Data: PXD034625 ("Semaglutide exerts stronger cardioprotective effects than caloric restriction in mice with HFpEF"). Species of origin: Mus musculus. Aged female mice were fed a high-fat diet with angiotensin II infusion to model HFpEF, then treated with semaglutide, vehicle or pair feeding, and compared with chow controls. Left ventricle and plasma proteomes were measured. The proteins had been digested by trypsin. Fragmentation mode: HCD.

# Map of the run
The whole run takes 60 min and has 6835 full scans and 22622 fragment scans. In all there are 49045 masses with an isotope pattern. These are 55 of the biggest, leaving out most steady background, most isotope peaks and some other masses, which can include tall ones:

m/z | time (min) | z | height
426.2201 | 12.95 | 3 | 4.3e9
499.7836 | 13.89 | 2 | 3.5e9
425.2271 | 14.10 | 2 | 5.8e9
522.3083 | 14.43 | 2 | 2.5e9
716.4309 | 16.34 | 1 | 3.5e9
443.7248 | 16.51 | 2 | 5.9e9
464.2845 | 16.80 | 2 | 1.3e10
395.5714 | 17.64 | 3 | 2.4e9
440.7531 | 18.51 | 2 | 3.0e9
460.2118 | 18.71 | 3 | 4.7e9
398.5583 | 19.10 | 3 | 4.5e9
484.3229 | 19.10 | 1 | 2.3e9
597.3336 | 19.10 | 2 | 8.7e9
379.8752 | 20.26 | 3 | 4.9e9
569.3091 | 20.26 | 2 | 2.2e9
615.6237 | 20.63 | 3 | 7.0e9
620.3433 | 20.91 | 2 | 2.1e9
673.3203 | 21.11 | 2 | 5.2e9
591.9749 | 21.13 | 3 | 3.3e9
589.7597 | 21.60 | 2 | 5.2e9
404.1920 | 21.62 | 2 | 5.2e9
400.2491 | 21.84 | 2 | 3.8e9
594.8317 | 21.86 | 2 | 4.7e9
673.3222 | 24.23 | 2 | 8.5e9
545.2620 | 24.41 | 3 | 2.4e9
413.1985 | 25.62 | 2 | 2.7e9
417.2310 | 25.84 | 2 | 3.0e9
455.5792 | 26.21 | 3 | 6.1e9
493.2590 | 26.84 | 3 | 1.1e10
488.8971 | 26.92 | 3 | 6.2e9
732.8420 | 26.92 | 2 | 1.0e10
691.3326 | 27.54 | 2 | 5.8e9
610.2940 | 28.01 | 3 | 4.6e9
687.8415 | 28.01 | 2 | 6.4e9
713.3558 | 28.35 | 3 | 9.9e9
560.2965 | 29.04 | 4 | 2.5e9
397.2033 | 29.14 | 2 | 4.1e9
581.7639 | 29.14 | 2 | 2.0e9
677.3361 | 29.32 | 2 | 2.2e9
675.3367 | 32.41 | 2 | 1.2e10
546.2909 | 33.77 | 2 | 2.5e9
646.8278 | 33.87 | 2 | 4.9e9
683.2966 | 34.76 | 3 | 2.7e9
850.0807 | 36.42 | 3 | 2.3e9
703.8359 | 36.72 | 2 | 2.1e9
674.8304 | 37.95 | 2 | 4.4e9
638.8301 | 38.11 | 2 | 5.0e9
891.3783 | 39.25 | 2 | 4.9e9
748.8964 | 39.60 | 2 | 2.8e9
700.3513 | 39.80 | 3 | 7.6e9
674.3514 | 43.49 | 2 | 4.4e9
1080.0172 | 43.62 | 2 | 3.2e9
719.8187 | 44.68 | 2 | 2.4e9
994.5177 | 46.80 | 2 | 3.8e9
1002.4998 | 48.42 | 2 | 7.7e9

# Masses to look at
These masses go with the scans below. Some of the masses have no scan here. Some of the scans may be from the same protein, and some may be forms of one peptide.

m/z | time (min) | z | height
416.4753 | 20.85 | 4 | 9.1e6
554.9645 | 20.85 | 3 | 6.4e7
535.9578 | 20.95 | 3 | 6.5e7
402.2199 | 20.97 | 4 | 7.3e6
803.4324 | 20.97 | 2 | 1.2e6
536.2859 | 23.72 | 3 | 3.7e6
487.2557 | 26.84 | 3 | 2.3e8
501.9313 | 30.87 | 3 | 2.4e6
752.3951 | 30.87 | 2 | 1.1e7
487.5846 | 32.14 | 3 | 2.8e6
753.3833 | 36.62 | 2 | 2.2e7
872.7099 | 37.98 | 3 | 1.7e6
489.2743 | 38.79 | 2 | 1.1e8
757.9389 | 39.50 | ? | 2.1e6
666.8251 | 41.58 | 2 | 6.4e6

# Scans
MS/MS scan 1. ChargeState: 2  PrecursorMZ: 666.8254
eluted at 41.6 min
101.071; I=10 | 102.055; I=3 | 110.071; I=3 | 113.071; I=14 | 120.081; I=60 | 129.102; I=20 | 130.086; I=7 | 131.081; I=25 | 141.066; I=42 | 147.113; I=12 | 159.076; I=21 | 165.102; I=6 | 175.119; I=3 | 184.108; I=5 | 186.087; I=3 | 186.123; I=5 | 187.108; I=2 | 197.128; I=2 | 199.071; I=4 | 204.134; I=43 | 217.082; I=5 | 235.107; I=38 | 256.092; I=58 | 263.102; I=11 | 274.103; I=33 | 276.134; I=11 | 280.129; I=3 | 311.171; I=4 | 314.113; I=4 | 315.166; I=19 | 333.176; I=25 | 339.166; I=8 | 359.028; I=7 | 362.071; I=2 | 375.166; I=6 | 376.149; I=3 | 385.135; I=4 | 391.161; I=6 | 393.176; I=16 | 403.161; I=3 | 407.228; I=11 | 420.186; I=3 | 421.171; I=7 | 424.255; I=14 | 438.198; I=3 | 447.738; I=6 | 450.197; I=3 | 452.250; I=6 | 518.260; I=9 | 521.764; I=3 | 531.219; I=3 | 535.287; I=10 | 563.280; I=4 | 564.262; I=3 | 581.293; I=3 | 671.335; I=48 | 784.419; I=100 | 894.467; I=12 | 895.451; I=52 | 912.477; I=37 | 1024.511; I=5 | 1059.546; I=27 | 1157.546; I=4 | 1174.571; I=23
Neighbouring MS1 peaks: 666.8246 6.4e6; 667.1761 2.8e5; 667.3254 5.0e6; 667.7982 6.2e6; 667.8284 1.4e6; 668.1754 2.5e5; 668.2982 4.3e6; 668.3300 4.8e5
Peak annotations: imm. Q at 101.071, imm. E at 102.055, imm. F at 120.081, y1-H2O at 129.102, y1-NH3 at 130.086, a2 at 131.081, b2-H2O at 141.066, y1 at 147.113, b2 at 159.076, y2-H2O at 186.123, y2-NH3 at 187.108, int TD-H2O at 199.071, y2 at 204.134, int TD at 217.082, int DF-CO at 235.107, b3-H2O at 256.092, int DF at 263.102, b3 at 274.103, int FQ at 276.134, y3-H2O at 315.166, y3 at 333.176, int QLN(-nh3) at 339.166, int DFQ at 391.161, a4 at 393.176, b4-H2O at 403.161, b4 at 421.171, y8-H2O²⁺ at 447.738, int LN(-nh3)QL at 452.250, y9-NH3²⁺ at 521.764, b5-H2O at 531.219, y6 at 671.335, y7 at 784.419, y8-H2O at 894.467, y8-NH3 at 895.451, y8 at 912.477, y9 at 1059.546, y10-NH3 at 1157.546, y10 at 1174.571
Peptide candidates:
#1 GTDFQLN(-nh3)QLEGK (confidence 50%)
#2 GTDFQLNQ(-nh3)LEGK (confidence 25%)
The site of the modification is ambiguous.
Source protein: Serotransferrin (Tf, Q921I1), if the peptide is right

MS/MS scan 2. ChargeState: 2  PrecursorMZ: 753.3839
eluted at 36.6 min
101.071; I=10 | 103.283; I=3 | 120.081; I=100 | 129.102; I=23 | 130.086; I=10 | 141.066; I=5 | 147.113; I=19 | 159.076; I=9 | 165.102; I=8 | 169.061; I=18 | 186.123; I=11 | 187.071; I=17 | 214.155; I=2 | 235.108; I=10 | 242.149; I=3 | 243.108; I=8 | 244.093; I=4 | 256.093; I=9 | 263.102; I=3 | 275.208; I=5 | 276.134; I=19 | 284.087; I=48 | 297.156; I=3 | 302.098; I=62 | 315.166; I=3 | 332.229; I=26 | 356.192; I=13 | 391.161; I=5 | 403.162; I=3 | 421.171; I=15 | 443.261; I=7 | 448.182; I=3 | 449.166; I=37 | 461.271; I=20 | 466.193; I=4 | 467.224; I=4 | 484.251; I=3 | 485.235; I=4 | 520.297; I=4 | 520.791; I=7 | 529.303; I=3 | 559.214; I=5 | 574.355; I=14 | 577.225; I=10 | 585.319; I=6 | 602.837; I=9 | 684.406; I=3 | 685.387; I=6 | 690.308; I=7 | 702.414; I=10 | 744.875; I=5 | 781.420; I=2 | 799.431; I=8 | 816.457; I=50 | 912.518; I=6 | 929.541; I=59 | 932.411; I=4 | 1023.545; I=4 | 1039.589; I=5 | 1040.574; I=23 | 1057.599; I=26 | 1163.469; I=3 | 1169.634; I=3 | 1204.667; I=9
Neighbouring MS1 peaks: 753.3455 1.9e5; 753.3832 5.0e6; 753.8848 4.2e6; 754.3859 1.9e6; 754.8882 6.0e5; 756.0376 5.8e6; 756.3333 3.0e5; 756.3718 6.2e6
Peak annotations: imm. Q at 101.071, imm. F at 120.081, y1-H2O at 129.102, y1-NH3 at 130.086, y1 at 147.113, a2 at 159.076, b2-H2O at 169.061, int GK at 186.123, b2 at 187.071, int QL-CO at 214.155, int DF-CO at 235.108, int QL at 242.149, int NQ at 243.108, int DF at 263.102, y2 at 275.208, int FQ at 276.134, b3-H2O at 284.087, int EGK-H2O at 297.156, b3 at 302.098, int EGK at 315.166, y3 at 332.229, int QLN at 356.192, int DFQ at 391.161, a4 at 421.171, y4-H2O at 443.261, b4 at 449.166, y4 at 461.271, int QLNQ at 484.251, int NQLE at 485.235, y9-H2O²⁺ at 520.297, y9-NH3²⁺ at 520.791, y9²⁺ at 529.303, b5-H2O at 559.214, y5 at 574.355, b5 at 577.225, y10²⁺ at 602.837, y6-H2O at 684.406, y6-NH3 at 685.387, b6 at 690.308, y6 at 702.414, precursor-NH3²⁺ at 744.875, y7-NH3 at 799.431, y7 at 816.457, y8-NH3 at 912.518, y8 at 929.541, b8 at 932.411, y9-H2O at 1039.589, y9-NH3 at 1040.574, y9 at 1057.599, y10 at 1204.667
Peptide candidates:
#1 (fo)-GTDFQLNQLEGKK (confidence 85%)
Source protein: Serotransferrin (Tf, Q921I1)

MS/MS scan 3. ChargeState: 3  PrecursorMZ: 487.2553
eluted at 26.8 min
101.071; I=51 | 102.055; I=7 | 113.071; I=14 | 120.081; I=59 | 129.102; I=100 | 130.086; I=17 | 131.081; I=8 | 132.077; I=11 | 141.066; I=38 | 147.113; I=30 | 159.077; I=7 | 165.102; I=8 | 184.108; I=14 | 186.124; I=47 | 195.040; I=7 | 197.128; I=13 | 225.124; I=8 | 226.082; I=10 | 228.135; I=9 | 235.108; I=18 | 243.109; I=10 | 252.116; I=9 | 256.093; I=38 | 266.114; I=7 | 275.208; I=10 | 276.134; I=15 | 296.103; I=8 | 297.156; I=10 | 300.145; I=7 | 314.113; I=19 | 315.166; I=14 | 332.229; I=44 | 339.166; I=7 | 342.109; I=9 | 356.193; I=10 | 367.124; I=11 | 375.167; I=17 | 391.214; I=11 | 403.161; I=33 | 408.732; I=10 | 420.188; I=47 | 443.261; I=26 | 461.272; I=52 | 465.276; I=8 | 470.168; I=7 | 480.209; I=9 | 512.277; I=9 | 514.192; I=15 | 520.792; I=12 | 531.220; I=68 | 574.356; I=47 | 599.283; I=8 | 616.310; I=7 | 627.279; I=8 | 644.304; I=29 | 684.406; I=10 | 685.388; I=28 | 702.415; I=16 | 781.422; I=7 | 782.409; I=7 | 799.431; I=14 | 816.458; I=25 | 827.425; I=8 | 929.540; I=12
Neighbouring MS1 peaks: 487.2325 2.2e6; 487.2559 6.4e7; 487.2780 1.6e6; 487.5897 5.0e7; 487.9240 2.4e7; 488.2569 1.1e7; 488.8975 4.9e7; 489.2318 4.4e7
Relative to scan 2, this peptide measures about 46.01 Da lighter. Shared peaks include that scan's y1, y2, y3, y4, y5, y6, y7 and y8. Shifted by that mass: scan 2's b3 to 256.093, b4 to 403.161, b5 to 531.220, b6 to 644.304.
Peak annotations: imm. Q at 101.071, imm. E at 102.055, imm. F at 120.081, y1-H2O at 129.102, y1-NH3 at 130.086, a2 at 131.081, b2-H2O at 141.066, y1 at 147.113, b2 at 159.077, int GK at 186.124, int LN at 228.135, int NQ at 243.109, b3 at 256.093, y2 at 275.208, int FQ at 276.134, int EGK-H2O at 297.156, int EGK at 315.166, y3 at 332.229, int QLN at 356.193, a4 at 375.167, b4 at 403.161, y7²⁺ at 408.732, y4-H2O at 443.261, y4 at 461.272, y8²⁺ at 465.276, b5-NH3 at 514.192, y9-NH3²⁺ at 520.792, b5 at 531.220, y5 at 574.356, a6 at 616.310, b6-NH3 at 627.279, b6 at 644.304, y6-H2O at 684.406, y6-NH3 at 685.388, y6 at 702.415, y7-NH3 at 799.431, y7 at 816.458, y8 at 929.540
Peptide candidates:
#1 GTD(-h2o)FQLNQLEGKK (confidence 65%)
#2 GT(-h2o)DFQLNQLEGKK (confidence 20%)
The site of the modification is ambiguous.
Source protein: Serotransferrin (Tf, Q921I1)

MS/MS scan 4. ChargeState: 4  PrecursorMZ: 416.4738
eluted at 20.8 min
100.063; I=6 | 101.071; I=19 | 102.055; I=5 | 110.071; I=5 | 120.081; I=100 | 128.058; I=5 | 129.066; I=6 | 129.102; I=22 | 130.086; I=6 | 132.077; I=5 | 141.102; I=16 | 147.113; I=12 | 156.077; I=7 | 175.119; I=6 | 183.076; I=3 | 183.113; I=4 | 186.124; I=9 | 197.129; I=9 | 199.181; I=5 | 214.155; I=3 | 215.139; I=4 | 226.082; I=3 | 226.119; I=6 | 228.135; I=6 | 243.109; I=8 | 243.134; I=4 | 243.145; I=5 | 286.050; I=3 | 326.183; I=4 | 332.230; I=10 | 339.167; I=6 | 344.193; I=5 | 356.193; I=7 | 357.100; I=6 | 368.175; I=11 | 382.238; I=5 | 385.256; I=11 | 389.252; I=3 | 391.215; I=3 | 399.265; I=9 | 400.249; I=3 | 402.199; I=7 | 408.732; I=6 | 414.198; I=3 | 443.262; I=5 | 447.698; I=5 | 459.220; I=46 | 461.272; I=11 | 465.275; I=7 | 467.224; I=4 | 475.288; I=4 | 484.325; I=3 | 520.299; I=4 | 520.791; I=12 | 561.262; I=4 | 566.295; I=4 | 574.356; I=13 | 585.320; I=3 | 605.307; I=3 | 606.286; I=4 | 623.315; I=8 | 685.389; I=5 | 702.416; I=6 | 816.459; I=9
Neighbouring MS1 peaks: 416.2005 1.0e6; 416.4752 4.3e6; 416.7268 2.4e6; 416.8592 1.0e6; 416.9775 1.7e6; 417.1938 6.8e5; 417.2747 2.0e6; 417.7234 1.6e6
Against scan 2, this peptide measures about 157.11 Da heavier. The peaks in common include scan 2's y1, y3, y4, y5, y6 and y7. Moved by the same mass: that scan's b2 to 344.193 (b3 here), b3 to 459.220 (b4 here), b4 to 606.286 (b5 here).
Peak annotations: imm. Q at 101.071, imm. E at 102.055, imm. F at 120.081, y1-H2O at 129.102, y1-NH3 at 130.086, y1 at 147.113, b1 at 186.124, int LE-CO at 215.139, b2-NH3 at 226.119, int LN at 228.135, int NQ at 243.109, int LE at 243.134, b2 at 243.145, b3-H2O at 326.183, y3 at 332.230, b3 at 344.193, int QLN at 356.193, y7²⁺ at 408.732, y4-H2O at 443.262, b4 at 459.220, y4 at 461.272, y8²⁺ at 465.275, y9-H2O²⁺ at 520.299, y9-NH3²⁺ at 520.791, y5 at 574.356, b5 at 606.286, y6-NH3 at 685.389, y6 at 702.416, y7 at 816.459
Peptide candidates:
#1 (cam)-KGTDFQLNQLEGKK (confidence 70%)
#2 K(cam)GTDFQLNQLEGKK (confidence 20%)
The site of the modification is ambiguous.
Source protein: Serotransferrin (Tf, Q921I1)

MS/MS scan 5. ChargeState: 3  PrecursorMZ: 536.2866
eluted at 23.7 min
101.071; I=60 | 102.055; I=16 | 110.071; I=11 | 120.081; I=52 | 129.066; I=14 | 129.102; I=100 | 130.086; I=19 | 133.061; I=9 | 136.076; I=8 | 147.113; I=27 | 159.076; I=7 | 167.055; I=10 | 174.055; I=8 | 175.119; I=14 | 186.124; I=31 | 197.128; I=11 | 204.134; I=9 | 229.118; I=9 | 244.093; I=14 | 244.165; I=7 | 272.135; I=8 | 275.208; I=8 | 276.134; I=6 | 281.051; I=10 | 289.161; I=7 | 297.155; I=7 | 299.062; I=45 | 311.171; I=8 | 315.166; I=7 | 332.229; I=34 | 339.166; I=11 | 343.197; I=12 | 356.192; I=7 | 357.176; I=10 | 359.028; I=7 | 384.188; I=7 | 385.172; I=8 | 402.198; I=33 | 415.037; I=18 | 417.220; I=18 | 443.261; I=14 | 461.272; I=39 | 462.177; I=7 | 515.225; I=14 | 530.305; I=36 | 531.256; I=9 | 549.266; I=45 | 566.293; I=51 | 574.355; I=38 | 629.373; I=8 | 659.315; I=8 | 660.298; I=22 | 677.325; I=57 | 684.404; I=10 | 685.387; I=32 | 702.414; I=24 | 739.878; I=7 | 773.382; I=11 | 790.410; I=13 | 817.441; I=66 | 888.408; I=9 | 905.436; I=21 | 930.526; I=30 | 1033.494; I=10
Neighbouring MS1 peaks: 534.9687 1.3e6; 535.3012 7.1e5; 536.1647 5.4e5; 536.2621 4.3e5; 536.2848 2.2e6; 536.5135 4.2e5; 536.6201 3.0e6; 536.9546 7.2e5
Relative to scan 2, the neutral mass is about 101.08 Da heavier. The peaks in common include scan 2's y1, y2, y3, y4, y5 and y6. Shifted by that mass: scan 2's b8 to 1033.494 (b9 here).
Peak annotations: imm. Q at 101.071, imm. E at 102.055, imm. F at 120.081, y1-H2O at 129.102, y1-NH3 at 130.086, y1 at 147.113, int GT at 159.076, b2 at 186.124, int LN(deam) at 229.118, int N(deam)Q at 244.093, y2 at 275.208, int FQ at 276.134, int EGK-H2O at 297.155, int EGK at 315.166, y3 at 332.229, b6²⁺ at 339.166, y6-NH3²⁺ at 343.197, int QLN(deam) at 357.176, b4-H2O at 384.188, b4-NH3 at 385.172, b4 at 402.198, y4-H2O at 443.261, y4 at 461.272, b5-H2O at 531.256, b5 at 549.266, y5 at 574.355, b6-H2O at 659.315, b6-NH3 at 660.298, b6 at 677.325, y6-H2O at 684.404, y6-NH3 at 685.387, y6 at 702.414, y13²⁺ at 739.878, b7-NH3 at 773.382, b7 at 790.410, y7 at 817.441, b8-NH3 at 888.408, b8 at 905.436, y8 at 930.526, b9 at 1033.494
Peptide candidates:
#1 KGTDFQLN(deam)QLEGKK (confidence 99%)
Source protein: Serotransferrin (Tf, Q921I1)

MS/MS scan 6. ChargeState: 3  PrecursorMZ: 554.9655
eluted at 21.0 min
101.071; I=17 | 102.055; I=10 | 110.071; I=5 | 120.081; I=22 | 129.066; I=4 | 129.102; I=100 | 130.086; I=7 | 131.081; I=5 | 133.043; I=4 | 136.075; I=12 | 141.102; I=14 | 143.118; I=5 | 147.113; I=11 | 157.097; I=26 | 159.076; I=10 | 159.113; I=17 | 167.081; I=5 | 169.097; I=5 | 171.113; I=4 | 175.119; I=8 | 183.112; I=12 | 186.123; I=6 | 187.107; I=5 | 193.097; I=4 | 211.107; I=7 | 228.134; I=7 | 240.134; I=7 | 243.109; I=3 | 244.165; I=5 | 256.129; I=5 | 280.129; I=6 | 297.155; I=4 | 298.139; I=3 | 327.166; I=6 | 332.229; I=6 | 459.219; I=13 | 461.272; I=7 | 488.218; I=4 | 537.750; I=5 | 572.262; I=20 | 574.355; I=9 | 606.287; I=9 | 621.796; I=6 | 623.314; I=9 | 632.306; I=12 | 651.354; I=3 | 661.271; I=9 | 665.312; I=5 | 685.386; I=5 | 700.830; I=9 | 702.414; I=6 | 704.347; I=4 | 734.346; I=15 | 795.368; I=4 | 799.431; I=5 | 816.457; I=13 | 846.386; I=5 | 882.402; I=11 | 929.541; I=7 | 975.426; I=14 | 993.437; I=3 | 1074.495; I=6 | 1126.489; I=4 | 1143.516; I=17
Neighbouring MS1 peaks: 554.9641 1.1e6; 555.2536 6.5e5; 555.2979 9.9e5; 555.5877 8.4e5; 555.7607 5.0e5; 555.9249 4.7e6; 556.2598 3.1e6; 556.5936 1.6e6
Relative to scan 5, the neutral mass is about 56.04 Da heavier. The peaks in common include scan 5's y1, y3, y4, y5 and y6.
Peak annotations: imm. Q at 101.071, imm. E at 102.055, imm. F at 120.081, y1-H2O at 129.102, y1-NH3 at 130.086, y1 at 147.113, b1 at 186.123, b3-NH3 at 327.166, y3 at 332.229, b4 at 459.219, y4 at 461.272, y5 at 574.355, b5 at 606.287, y6-NH3 at 685.386, y6 at 702.414, b6 at 734.346, y7-NH3 at 799.431, y7 at 816.457, y8 at 929.541
Peptide candidates:
#1 (cam)-KGTDFQLNQLEGKK (confidence 55%)
#2 K(cam)GTDFQLNQLEGKK (confidence 20%)
The site of the modification is ambiguous.
Source protein: Serotransferrin (Tf, Q921I1), if the peptide is right

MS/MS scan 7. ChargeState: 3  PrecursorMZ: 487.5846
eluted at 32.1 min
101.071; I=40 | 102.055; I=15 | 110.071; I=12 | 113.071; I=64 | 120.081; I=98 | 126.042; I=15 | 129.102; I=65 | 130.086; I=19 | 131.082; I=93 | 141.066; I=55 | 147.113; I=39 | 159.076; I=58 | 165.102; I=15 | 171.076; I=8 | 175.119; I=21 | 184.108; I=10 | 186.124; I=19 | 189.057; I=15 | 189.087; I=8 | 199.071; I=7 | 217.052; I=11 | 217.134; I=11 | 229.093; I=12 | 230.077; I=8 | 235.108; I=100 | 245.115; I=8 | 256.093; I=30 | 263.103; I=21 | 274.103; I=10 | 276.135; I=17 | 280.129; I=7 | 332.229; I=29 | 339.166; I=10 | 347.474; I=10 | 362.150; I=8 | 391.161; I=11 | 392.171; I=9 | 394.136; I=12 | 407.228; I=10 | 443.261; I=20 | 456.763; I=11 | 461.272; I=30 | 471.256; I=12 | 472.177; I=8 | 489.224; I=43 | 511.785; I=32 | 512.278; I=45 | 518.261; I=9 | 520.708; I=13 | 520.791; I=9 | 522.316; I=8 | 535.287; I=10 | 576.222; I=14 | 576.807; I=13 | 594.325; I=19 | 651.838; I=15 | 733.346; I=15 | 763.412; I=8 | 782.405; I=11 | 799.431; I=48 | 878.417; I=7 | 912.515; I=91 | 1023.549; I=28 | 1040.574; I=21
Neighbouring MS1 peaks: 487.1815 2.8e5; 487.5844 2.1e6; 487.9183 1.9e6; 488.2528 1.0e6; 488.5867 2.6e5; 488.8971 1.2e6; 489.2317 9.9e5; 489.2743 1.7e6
Peak annotations: imm. Q at 101.071, imm. E at 102.055, imm. F at 120.081, y1-H2O at 129.102, y1-NH3 at 130.086, a2 at 131.082, b2-H2O at 141.066, y1 at 147.113, b2 at 159.076, int GK at 186.124, int DF-CO at 235.108, b3-H2O at 256.093, int DF at 263.103, b3 at 274.103, int FQ at 276.135, y3 at 332.229, int QLN(-nh3) at 339.166, int DFQ at 391.161, y4-H2O at 443.261, y8²⁺ at 456.763, y4 at 461.272, y9-H2O²⁺ at 511.785, y9-NH3²⁺ at 512.278, y9²⁺ at 520.791, y10²⁺ at 594.325, y11²⁺ at 651.838, y7-NH3 at 782.405, y7 at 799.431, y8 at 912.515, y9-NH3 at 1023.549, y9 at 1040.574
Peptide candidates:
#1 GTDFQLN(-nh3)QLEGKK (confidence 50%)
#2 GTDFQLNQ(-nh3)LEGKK (confidence 25%)
The site of the modification is ambiguous.
Source protein: Serotransferrin (Tf, Q921I1), if the peptide is right

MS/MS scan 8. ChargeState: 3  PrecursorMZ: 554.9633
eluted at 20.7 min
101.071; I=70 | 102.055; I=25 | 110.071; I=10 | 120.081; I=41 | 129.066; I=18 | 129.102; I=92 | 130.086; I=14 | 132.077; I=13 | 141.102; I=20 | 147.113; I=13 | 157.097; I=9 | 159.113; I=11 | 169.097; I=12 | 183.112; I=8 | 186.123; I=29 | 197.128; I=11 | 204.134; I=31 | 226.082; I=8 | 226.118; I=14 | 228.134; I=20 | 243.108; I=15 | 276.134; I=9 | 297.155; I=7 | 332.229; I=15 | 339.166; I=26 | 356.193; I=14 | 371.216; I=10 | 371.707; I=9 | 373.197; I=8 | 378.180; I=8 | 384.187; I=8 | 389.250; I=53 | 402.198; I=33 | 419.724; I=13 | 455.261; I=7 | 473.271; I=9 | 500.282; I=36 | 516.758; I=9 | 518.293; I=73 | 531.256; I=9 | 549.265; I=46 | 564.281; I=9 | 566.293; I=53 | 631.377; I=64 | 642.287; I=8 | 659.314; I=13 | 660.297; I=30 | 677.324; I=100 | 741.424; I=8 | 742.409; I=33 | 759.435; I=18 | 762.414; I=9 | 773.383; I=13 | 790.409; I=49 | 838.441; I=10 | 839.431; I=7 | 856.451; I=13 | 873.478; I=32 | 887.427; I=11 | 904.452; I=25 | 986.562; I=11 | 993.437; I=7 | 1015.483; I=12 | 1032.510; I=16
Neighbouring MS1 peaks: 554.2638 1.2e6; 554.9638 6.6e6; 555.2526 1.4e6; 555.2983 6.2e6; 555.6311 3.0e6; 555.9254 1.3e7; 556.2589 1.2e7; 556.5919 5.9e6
Against scan 5, the neutral mass is about 56.03 Da heavier. Shared peaks include that scan's b2, b4, b5, b6, b6²⁺, b7 and y1. Moved by the same mass: scan 5's y7 to 873.478, y8 to 986.562.
Peak annotations: imm. Q at 101.071, imm. E at 102.055, imm. F at 120.081, y1-H2O at 129.102, y1-NH3 at 130.086, y1 at 147.113, b2-NH3 at 169.097, b2 at 186.123, int LN at 228.134, int NQ at 243.108, int FQ at 276.134, y2 at 332.229, b6²⁺ at 339.166, int QLN at 356.193, y6-H2O²⁺ at 371.216, y6-NH3²⁺ at 371.707, b4-H2O at 384.187, y3 at 389.250, b4 at 402.198, y4-H2O at 500.282, b9²⁺ at 516.758, y4 at 518.293, b5-H2O at 531.256, b5 at 549.265, y5 at 631.377, b6-H2O at 659.314, b6-NH3 at 660.297, b6 at 677.324, y6-H2O at 741.424, y6-NH3 at 742.409, y6 at 759.435, a7 at 762.414, b7-NH3 at 773.383, b7 at 790.409, y7-NH3 at 856.451, y7 at 873.478, b8-NH3 at 887.427, b8 at 904.452, y8 at 986.562, b9-NH3 at 1015.483, b9 at 1032.510
Peptide candidates:
#1 KGTDFQLNQLEGK(cam)K (confidence 70%)
Source protein: Serotransferrin (Tf, Q921I1), if the peptide is right

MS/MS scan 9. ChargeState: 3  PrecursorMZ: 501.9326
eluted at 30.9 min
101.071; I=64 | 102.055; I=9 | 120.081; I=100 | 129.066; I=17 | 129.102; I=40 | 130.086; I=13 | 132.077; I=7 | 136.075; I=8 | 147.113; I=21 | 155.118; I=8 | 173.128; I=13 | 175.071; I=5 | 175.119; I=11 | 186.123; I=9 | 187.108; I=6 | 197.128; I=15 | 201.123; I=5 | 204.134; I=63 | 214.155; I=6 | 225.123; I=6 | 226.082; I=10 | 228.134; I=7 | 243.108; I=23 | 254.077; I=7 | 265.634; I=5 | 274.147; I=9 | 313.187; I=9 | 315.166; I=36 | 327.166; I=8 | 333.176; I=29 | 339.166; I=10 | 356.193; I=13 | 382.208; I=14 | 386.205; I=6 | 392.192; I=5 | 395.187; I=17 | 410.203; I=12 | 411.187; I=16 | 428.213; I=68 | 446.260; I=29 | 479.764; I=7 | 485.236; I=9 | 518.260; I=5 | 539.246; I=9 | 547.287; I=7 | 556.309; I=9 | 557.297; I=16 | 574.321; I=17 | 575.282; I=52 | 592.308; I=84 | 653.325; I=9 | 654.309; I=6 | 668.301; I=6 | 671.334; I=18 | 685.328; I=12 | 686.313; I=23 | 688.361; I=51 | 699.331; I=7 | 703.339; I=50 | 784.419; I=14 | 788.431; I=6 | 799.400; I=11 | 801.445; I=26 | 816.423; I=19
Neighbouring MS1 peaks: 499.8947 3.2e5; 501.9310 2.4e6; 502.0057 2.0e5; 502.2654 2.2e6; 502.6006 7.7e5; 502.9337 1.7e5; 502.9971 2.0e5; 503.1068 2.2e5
Peak annotations: imm. Q at 101.071, imm. E at 102.055, imm. F at 120.081, y1-H2O at 129.102, y1-NH3 at 130.086, y1 at 147.113, b1 at 155.118, y2-H2O at 186.123, y2-NH3 at 187.108, y2 at 204.134, int LN at 228.134, int NQ at 243.108, b3 at 313.187, y3-H2O at 315.166, y3 at 333.176, int QLN at 356.193, b4-H2O at 410.203, b4-NH3 at 411.187, b4 at 428.213, y4 at 446.260, int NQLE at 485.236, a5 at 547.287, y5-H2O at 556.309, y5-NH3 at 557.297, y5 at 574.321, b5 at 575.282, y6-NH3 at 671.334, b6-H2O at 685.328, b6-NH3 at 686.313, y6 at 688.361, b6 at 703.339, y7-NH3 at 784.419, a7 at 788.431, b7-NH3 at 799.400, y7 at 801.445, b7 at 816.423
Peptide candidates:
#1 (+26)-KGTDFQLNQLEGK (confidence 90%)
Source protein: Serotransferrin (Tf, Q921I1)

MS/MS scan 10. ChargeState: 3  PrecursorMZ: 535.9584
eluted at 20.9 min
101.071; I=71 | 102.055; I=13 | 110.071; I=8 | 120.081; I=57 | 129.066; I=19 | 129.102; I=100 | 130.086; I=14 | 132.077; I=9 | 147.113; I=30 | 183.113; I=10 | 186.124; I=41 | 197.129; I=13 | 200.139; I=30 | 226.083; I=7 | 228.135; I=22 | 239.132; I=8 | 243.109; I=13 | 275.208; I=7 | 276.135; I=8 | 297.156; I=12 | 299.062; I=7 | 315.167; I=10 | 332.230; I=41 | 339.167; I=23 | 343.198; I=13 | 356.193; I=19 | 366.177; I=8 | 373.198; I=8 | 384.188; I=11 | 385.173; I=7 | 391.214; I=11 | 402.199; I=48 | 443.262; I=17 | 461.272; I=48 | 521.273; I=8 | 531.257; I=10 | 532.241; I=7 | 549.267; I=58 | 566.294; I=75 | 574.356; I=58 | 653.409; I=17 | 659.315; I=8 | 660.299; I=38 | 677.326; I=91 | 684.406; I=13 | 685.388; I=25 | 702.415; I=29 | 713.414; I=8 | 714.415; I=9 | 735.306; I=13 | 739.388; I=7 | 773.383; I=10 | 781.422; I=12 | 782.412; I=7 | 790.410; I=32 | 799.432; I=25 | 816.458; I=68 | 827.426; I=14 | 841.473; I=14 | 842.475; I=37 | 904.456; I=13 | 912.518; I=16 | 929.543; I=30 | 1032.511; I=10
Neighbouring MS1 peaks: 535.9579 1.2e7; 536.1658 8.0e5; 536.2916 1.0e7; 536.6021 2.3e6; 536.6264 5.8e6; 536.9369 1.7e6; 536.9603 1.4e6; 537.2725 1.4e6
Against scan 5, the neutral mass is about 0.98 Da lighter. Shared peaks include scan 5's b6²⁺, b7, y1, y2, y3, y4, y5 and y6. Moved by the same mass, divided by the ion's charge: that scan's b8 to 904.456, b9 to 1032.511, y7 to 816.458, y8 to 929.543, y13²⁺ to 739.388.
Peak annotations: imm. Q at 101.071, imm. E at 102.055, imm. F at 120.081, y1-H2O at 129.102, y1-NH3 at 130.086, y1 at 147.113, b2 at 186.124, int LN-CO at 200.139, int LN at 228.135, int NQ at 243.109, y2 at 275.208, int FQ at 276.135, int EGK-H2O at 297.156, int EGK at 315.167, y3 at 332.230, b6²⁺ at 339.167, y6-NH3²⁺ at 343.198, int QLN at 356.193, b4-H2O at 384.188, b4-NH3 at 385.173, b4 at 402.199, y4-H2O at 443.262, y4 at 461.272, a5 at 521.273, b5-H2O at 531.257, b5-NH3 at 532.241, b5 at 549.267, y5 at 574.356, b6-H2O at 659.315, b6-NH3 at 660.299, b6 at 677.326, y6-H2O at 684.406, y6-NH3 at 685.388, y6 at 702.415, y13²⁺ at 739.388, b7-NH3 at 773.383, b7 at 790.410, y7-NH3 at 799.432, y7 at 816.458, b8 at 904.456, y8-NH3 at 912.518, y8 at 929.543, b9 at 1032.511
Peptide candidates:
#1 KGTDFQLNQLEGKK (confidence 99%)
Source protein: Serotransferrin (Tf, Q921I1)

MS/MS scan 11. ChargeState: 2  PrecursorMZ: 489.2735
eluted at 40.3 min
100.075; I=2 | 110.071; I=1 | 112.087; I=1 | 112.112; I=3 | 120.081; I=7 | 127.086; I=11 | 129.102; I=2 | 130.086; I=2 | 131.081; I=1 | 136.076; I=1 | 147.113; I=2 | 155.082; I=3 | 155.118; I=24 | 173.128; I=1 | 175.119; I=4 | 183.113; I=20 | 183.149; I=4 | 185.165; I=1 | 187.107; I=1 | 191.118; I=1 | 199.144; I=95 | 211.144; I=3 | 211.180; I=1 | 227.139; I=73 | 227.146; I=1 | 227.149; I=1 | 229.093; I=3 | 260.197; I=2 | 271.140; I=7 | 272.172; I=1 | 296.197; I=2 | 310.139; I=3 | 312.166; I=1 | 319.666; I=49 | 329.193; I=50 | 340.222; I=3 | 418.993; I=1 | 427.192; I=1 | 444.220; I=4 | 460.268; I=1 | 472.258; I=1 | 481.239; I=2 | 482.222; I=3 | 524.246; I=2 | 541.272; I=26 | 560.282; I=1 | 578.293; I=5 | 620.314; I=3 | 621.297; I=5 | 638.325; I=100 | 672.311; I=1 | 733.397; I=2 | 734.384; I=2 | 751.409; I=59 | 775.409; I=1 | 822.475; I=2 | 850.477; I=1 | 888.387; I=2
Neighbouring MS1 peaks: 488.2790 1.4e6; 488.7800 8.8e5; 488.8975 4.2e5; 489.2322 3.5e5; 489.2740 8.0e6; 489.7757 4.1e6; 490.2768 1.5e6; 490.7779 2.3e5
Peak annotations: a1 at 100.075, imm. R-NH3 at 112.087, int GP-CO at 127.086, int GP at 155.082, y1 at 175.119, int LP-CO at 183.149, a2 at 199.144, int LP at 211.144, b2 at 227.139, y5²⁺ at 271.140, y2 at 272.172, int PPD at 310.139, y3-NH3 at 312.166, y6²⁺ at 319.666, y3 at 329.193, b3 at 340.222, y4-NH3 at 427.192, y4 at 444.220, y5-NH3 at 524.246, y5 at 541.272, y6-H2O at 620.314, y6-NH3 at 621.297, y6 at 638.325, y7-H2O at 733.397, y7-NH3 at 734.384, y7 at 751.409, y8 at 850.477
Peptide candidates:
#1 (+26)-TVLPPDGPR (confidence 85%)
Source protein: Serotransferrin (Tf, Q921I1)

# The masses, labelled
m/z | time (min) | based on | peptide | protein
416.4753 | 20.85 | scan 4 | (cam)-KGTDFQLNQLEGKK (site uncertain) | Tf
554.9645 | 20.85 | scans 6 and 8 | KGTDFQLNQLEGK(cam)K (uncertain) | Tf, if the peptide is right
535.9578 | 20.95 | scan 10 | KGTDFQLNQLEGKK | Tf
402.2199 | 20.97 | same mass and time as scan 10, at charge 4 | KGTDFQLNQLEGKK | Tf
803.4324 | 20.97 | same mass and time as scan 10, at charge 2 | KGTDFQLNQLEGKK | Tf
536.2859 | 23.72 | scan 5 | KGTDFQLN(deam)QLEGKK | Tf
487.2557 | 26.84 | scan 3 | GTD(-h2o)FQLNQLEGKK (site uncertain) | Tf
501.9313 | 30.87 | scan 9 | (+26)-KGTDFQLNQLEGK | Tf
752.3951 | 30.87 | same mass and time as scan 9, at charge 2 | (+26)-KGTDFQLNQLEGK | Tf
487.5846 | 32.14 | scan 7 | GTDFQLN(-nh3)QLEGKK (only a guess) | Tf, if the peptide is right
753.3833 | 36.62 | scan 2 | (fo)-GTDFQLNQLEGKK | Tf
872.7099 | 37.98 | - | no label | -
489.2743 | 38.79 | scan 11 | (+26)-TVLPPDGPR | Tf
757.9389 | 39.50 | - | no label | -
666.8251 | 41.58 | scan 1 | GTDFQLN(-nh3)QLEGK (only a guess) | Tf, if the peptide is right

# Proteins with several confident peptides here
- Scans 2, 3, 4, 5, 9, 10 and 11: 4 peptides of Serotransferrin (Tf, Q921I1). These scans cover residues 47-55 and 122-135 of its 697 residues. Scans 1, 6, 7 and 8 may belong here too.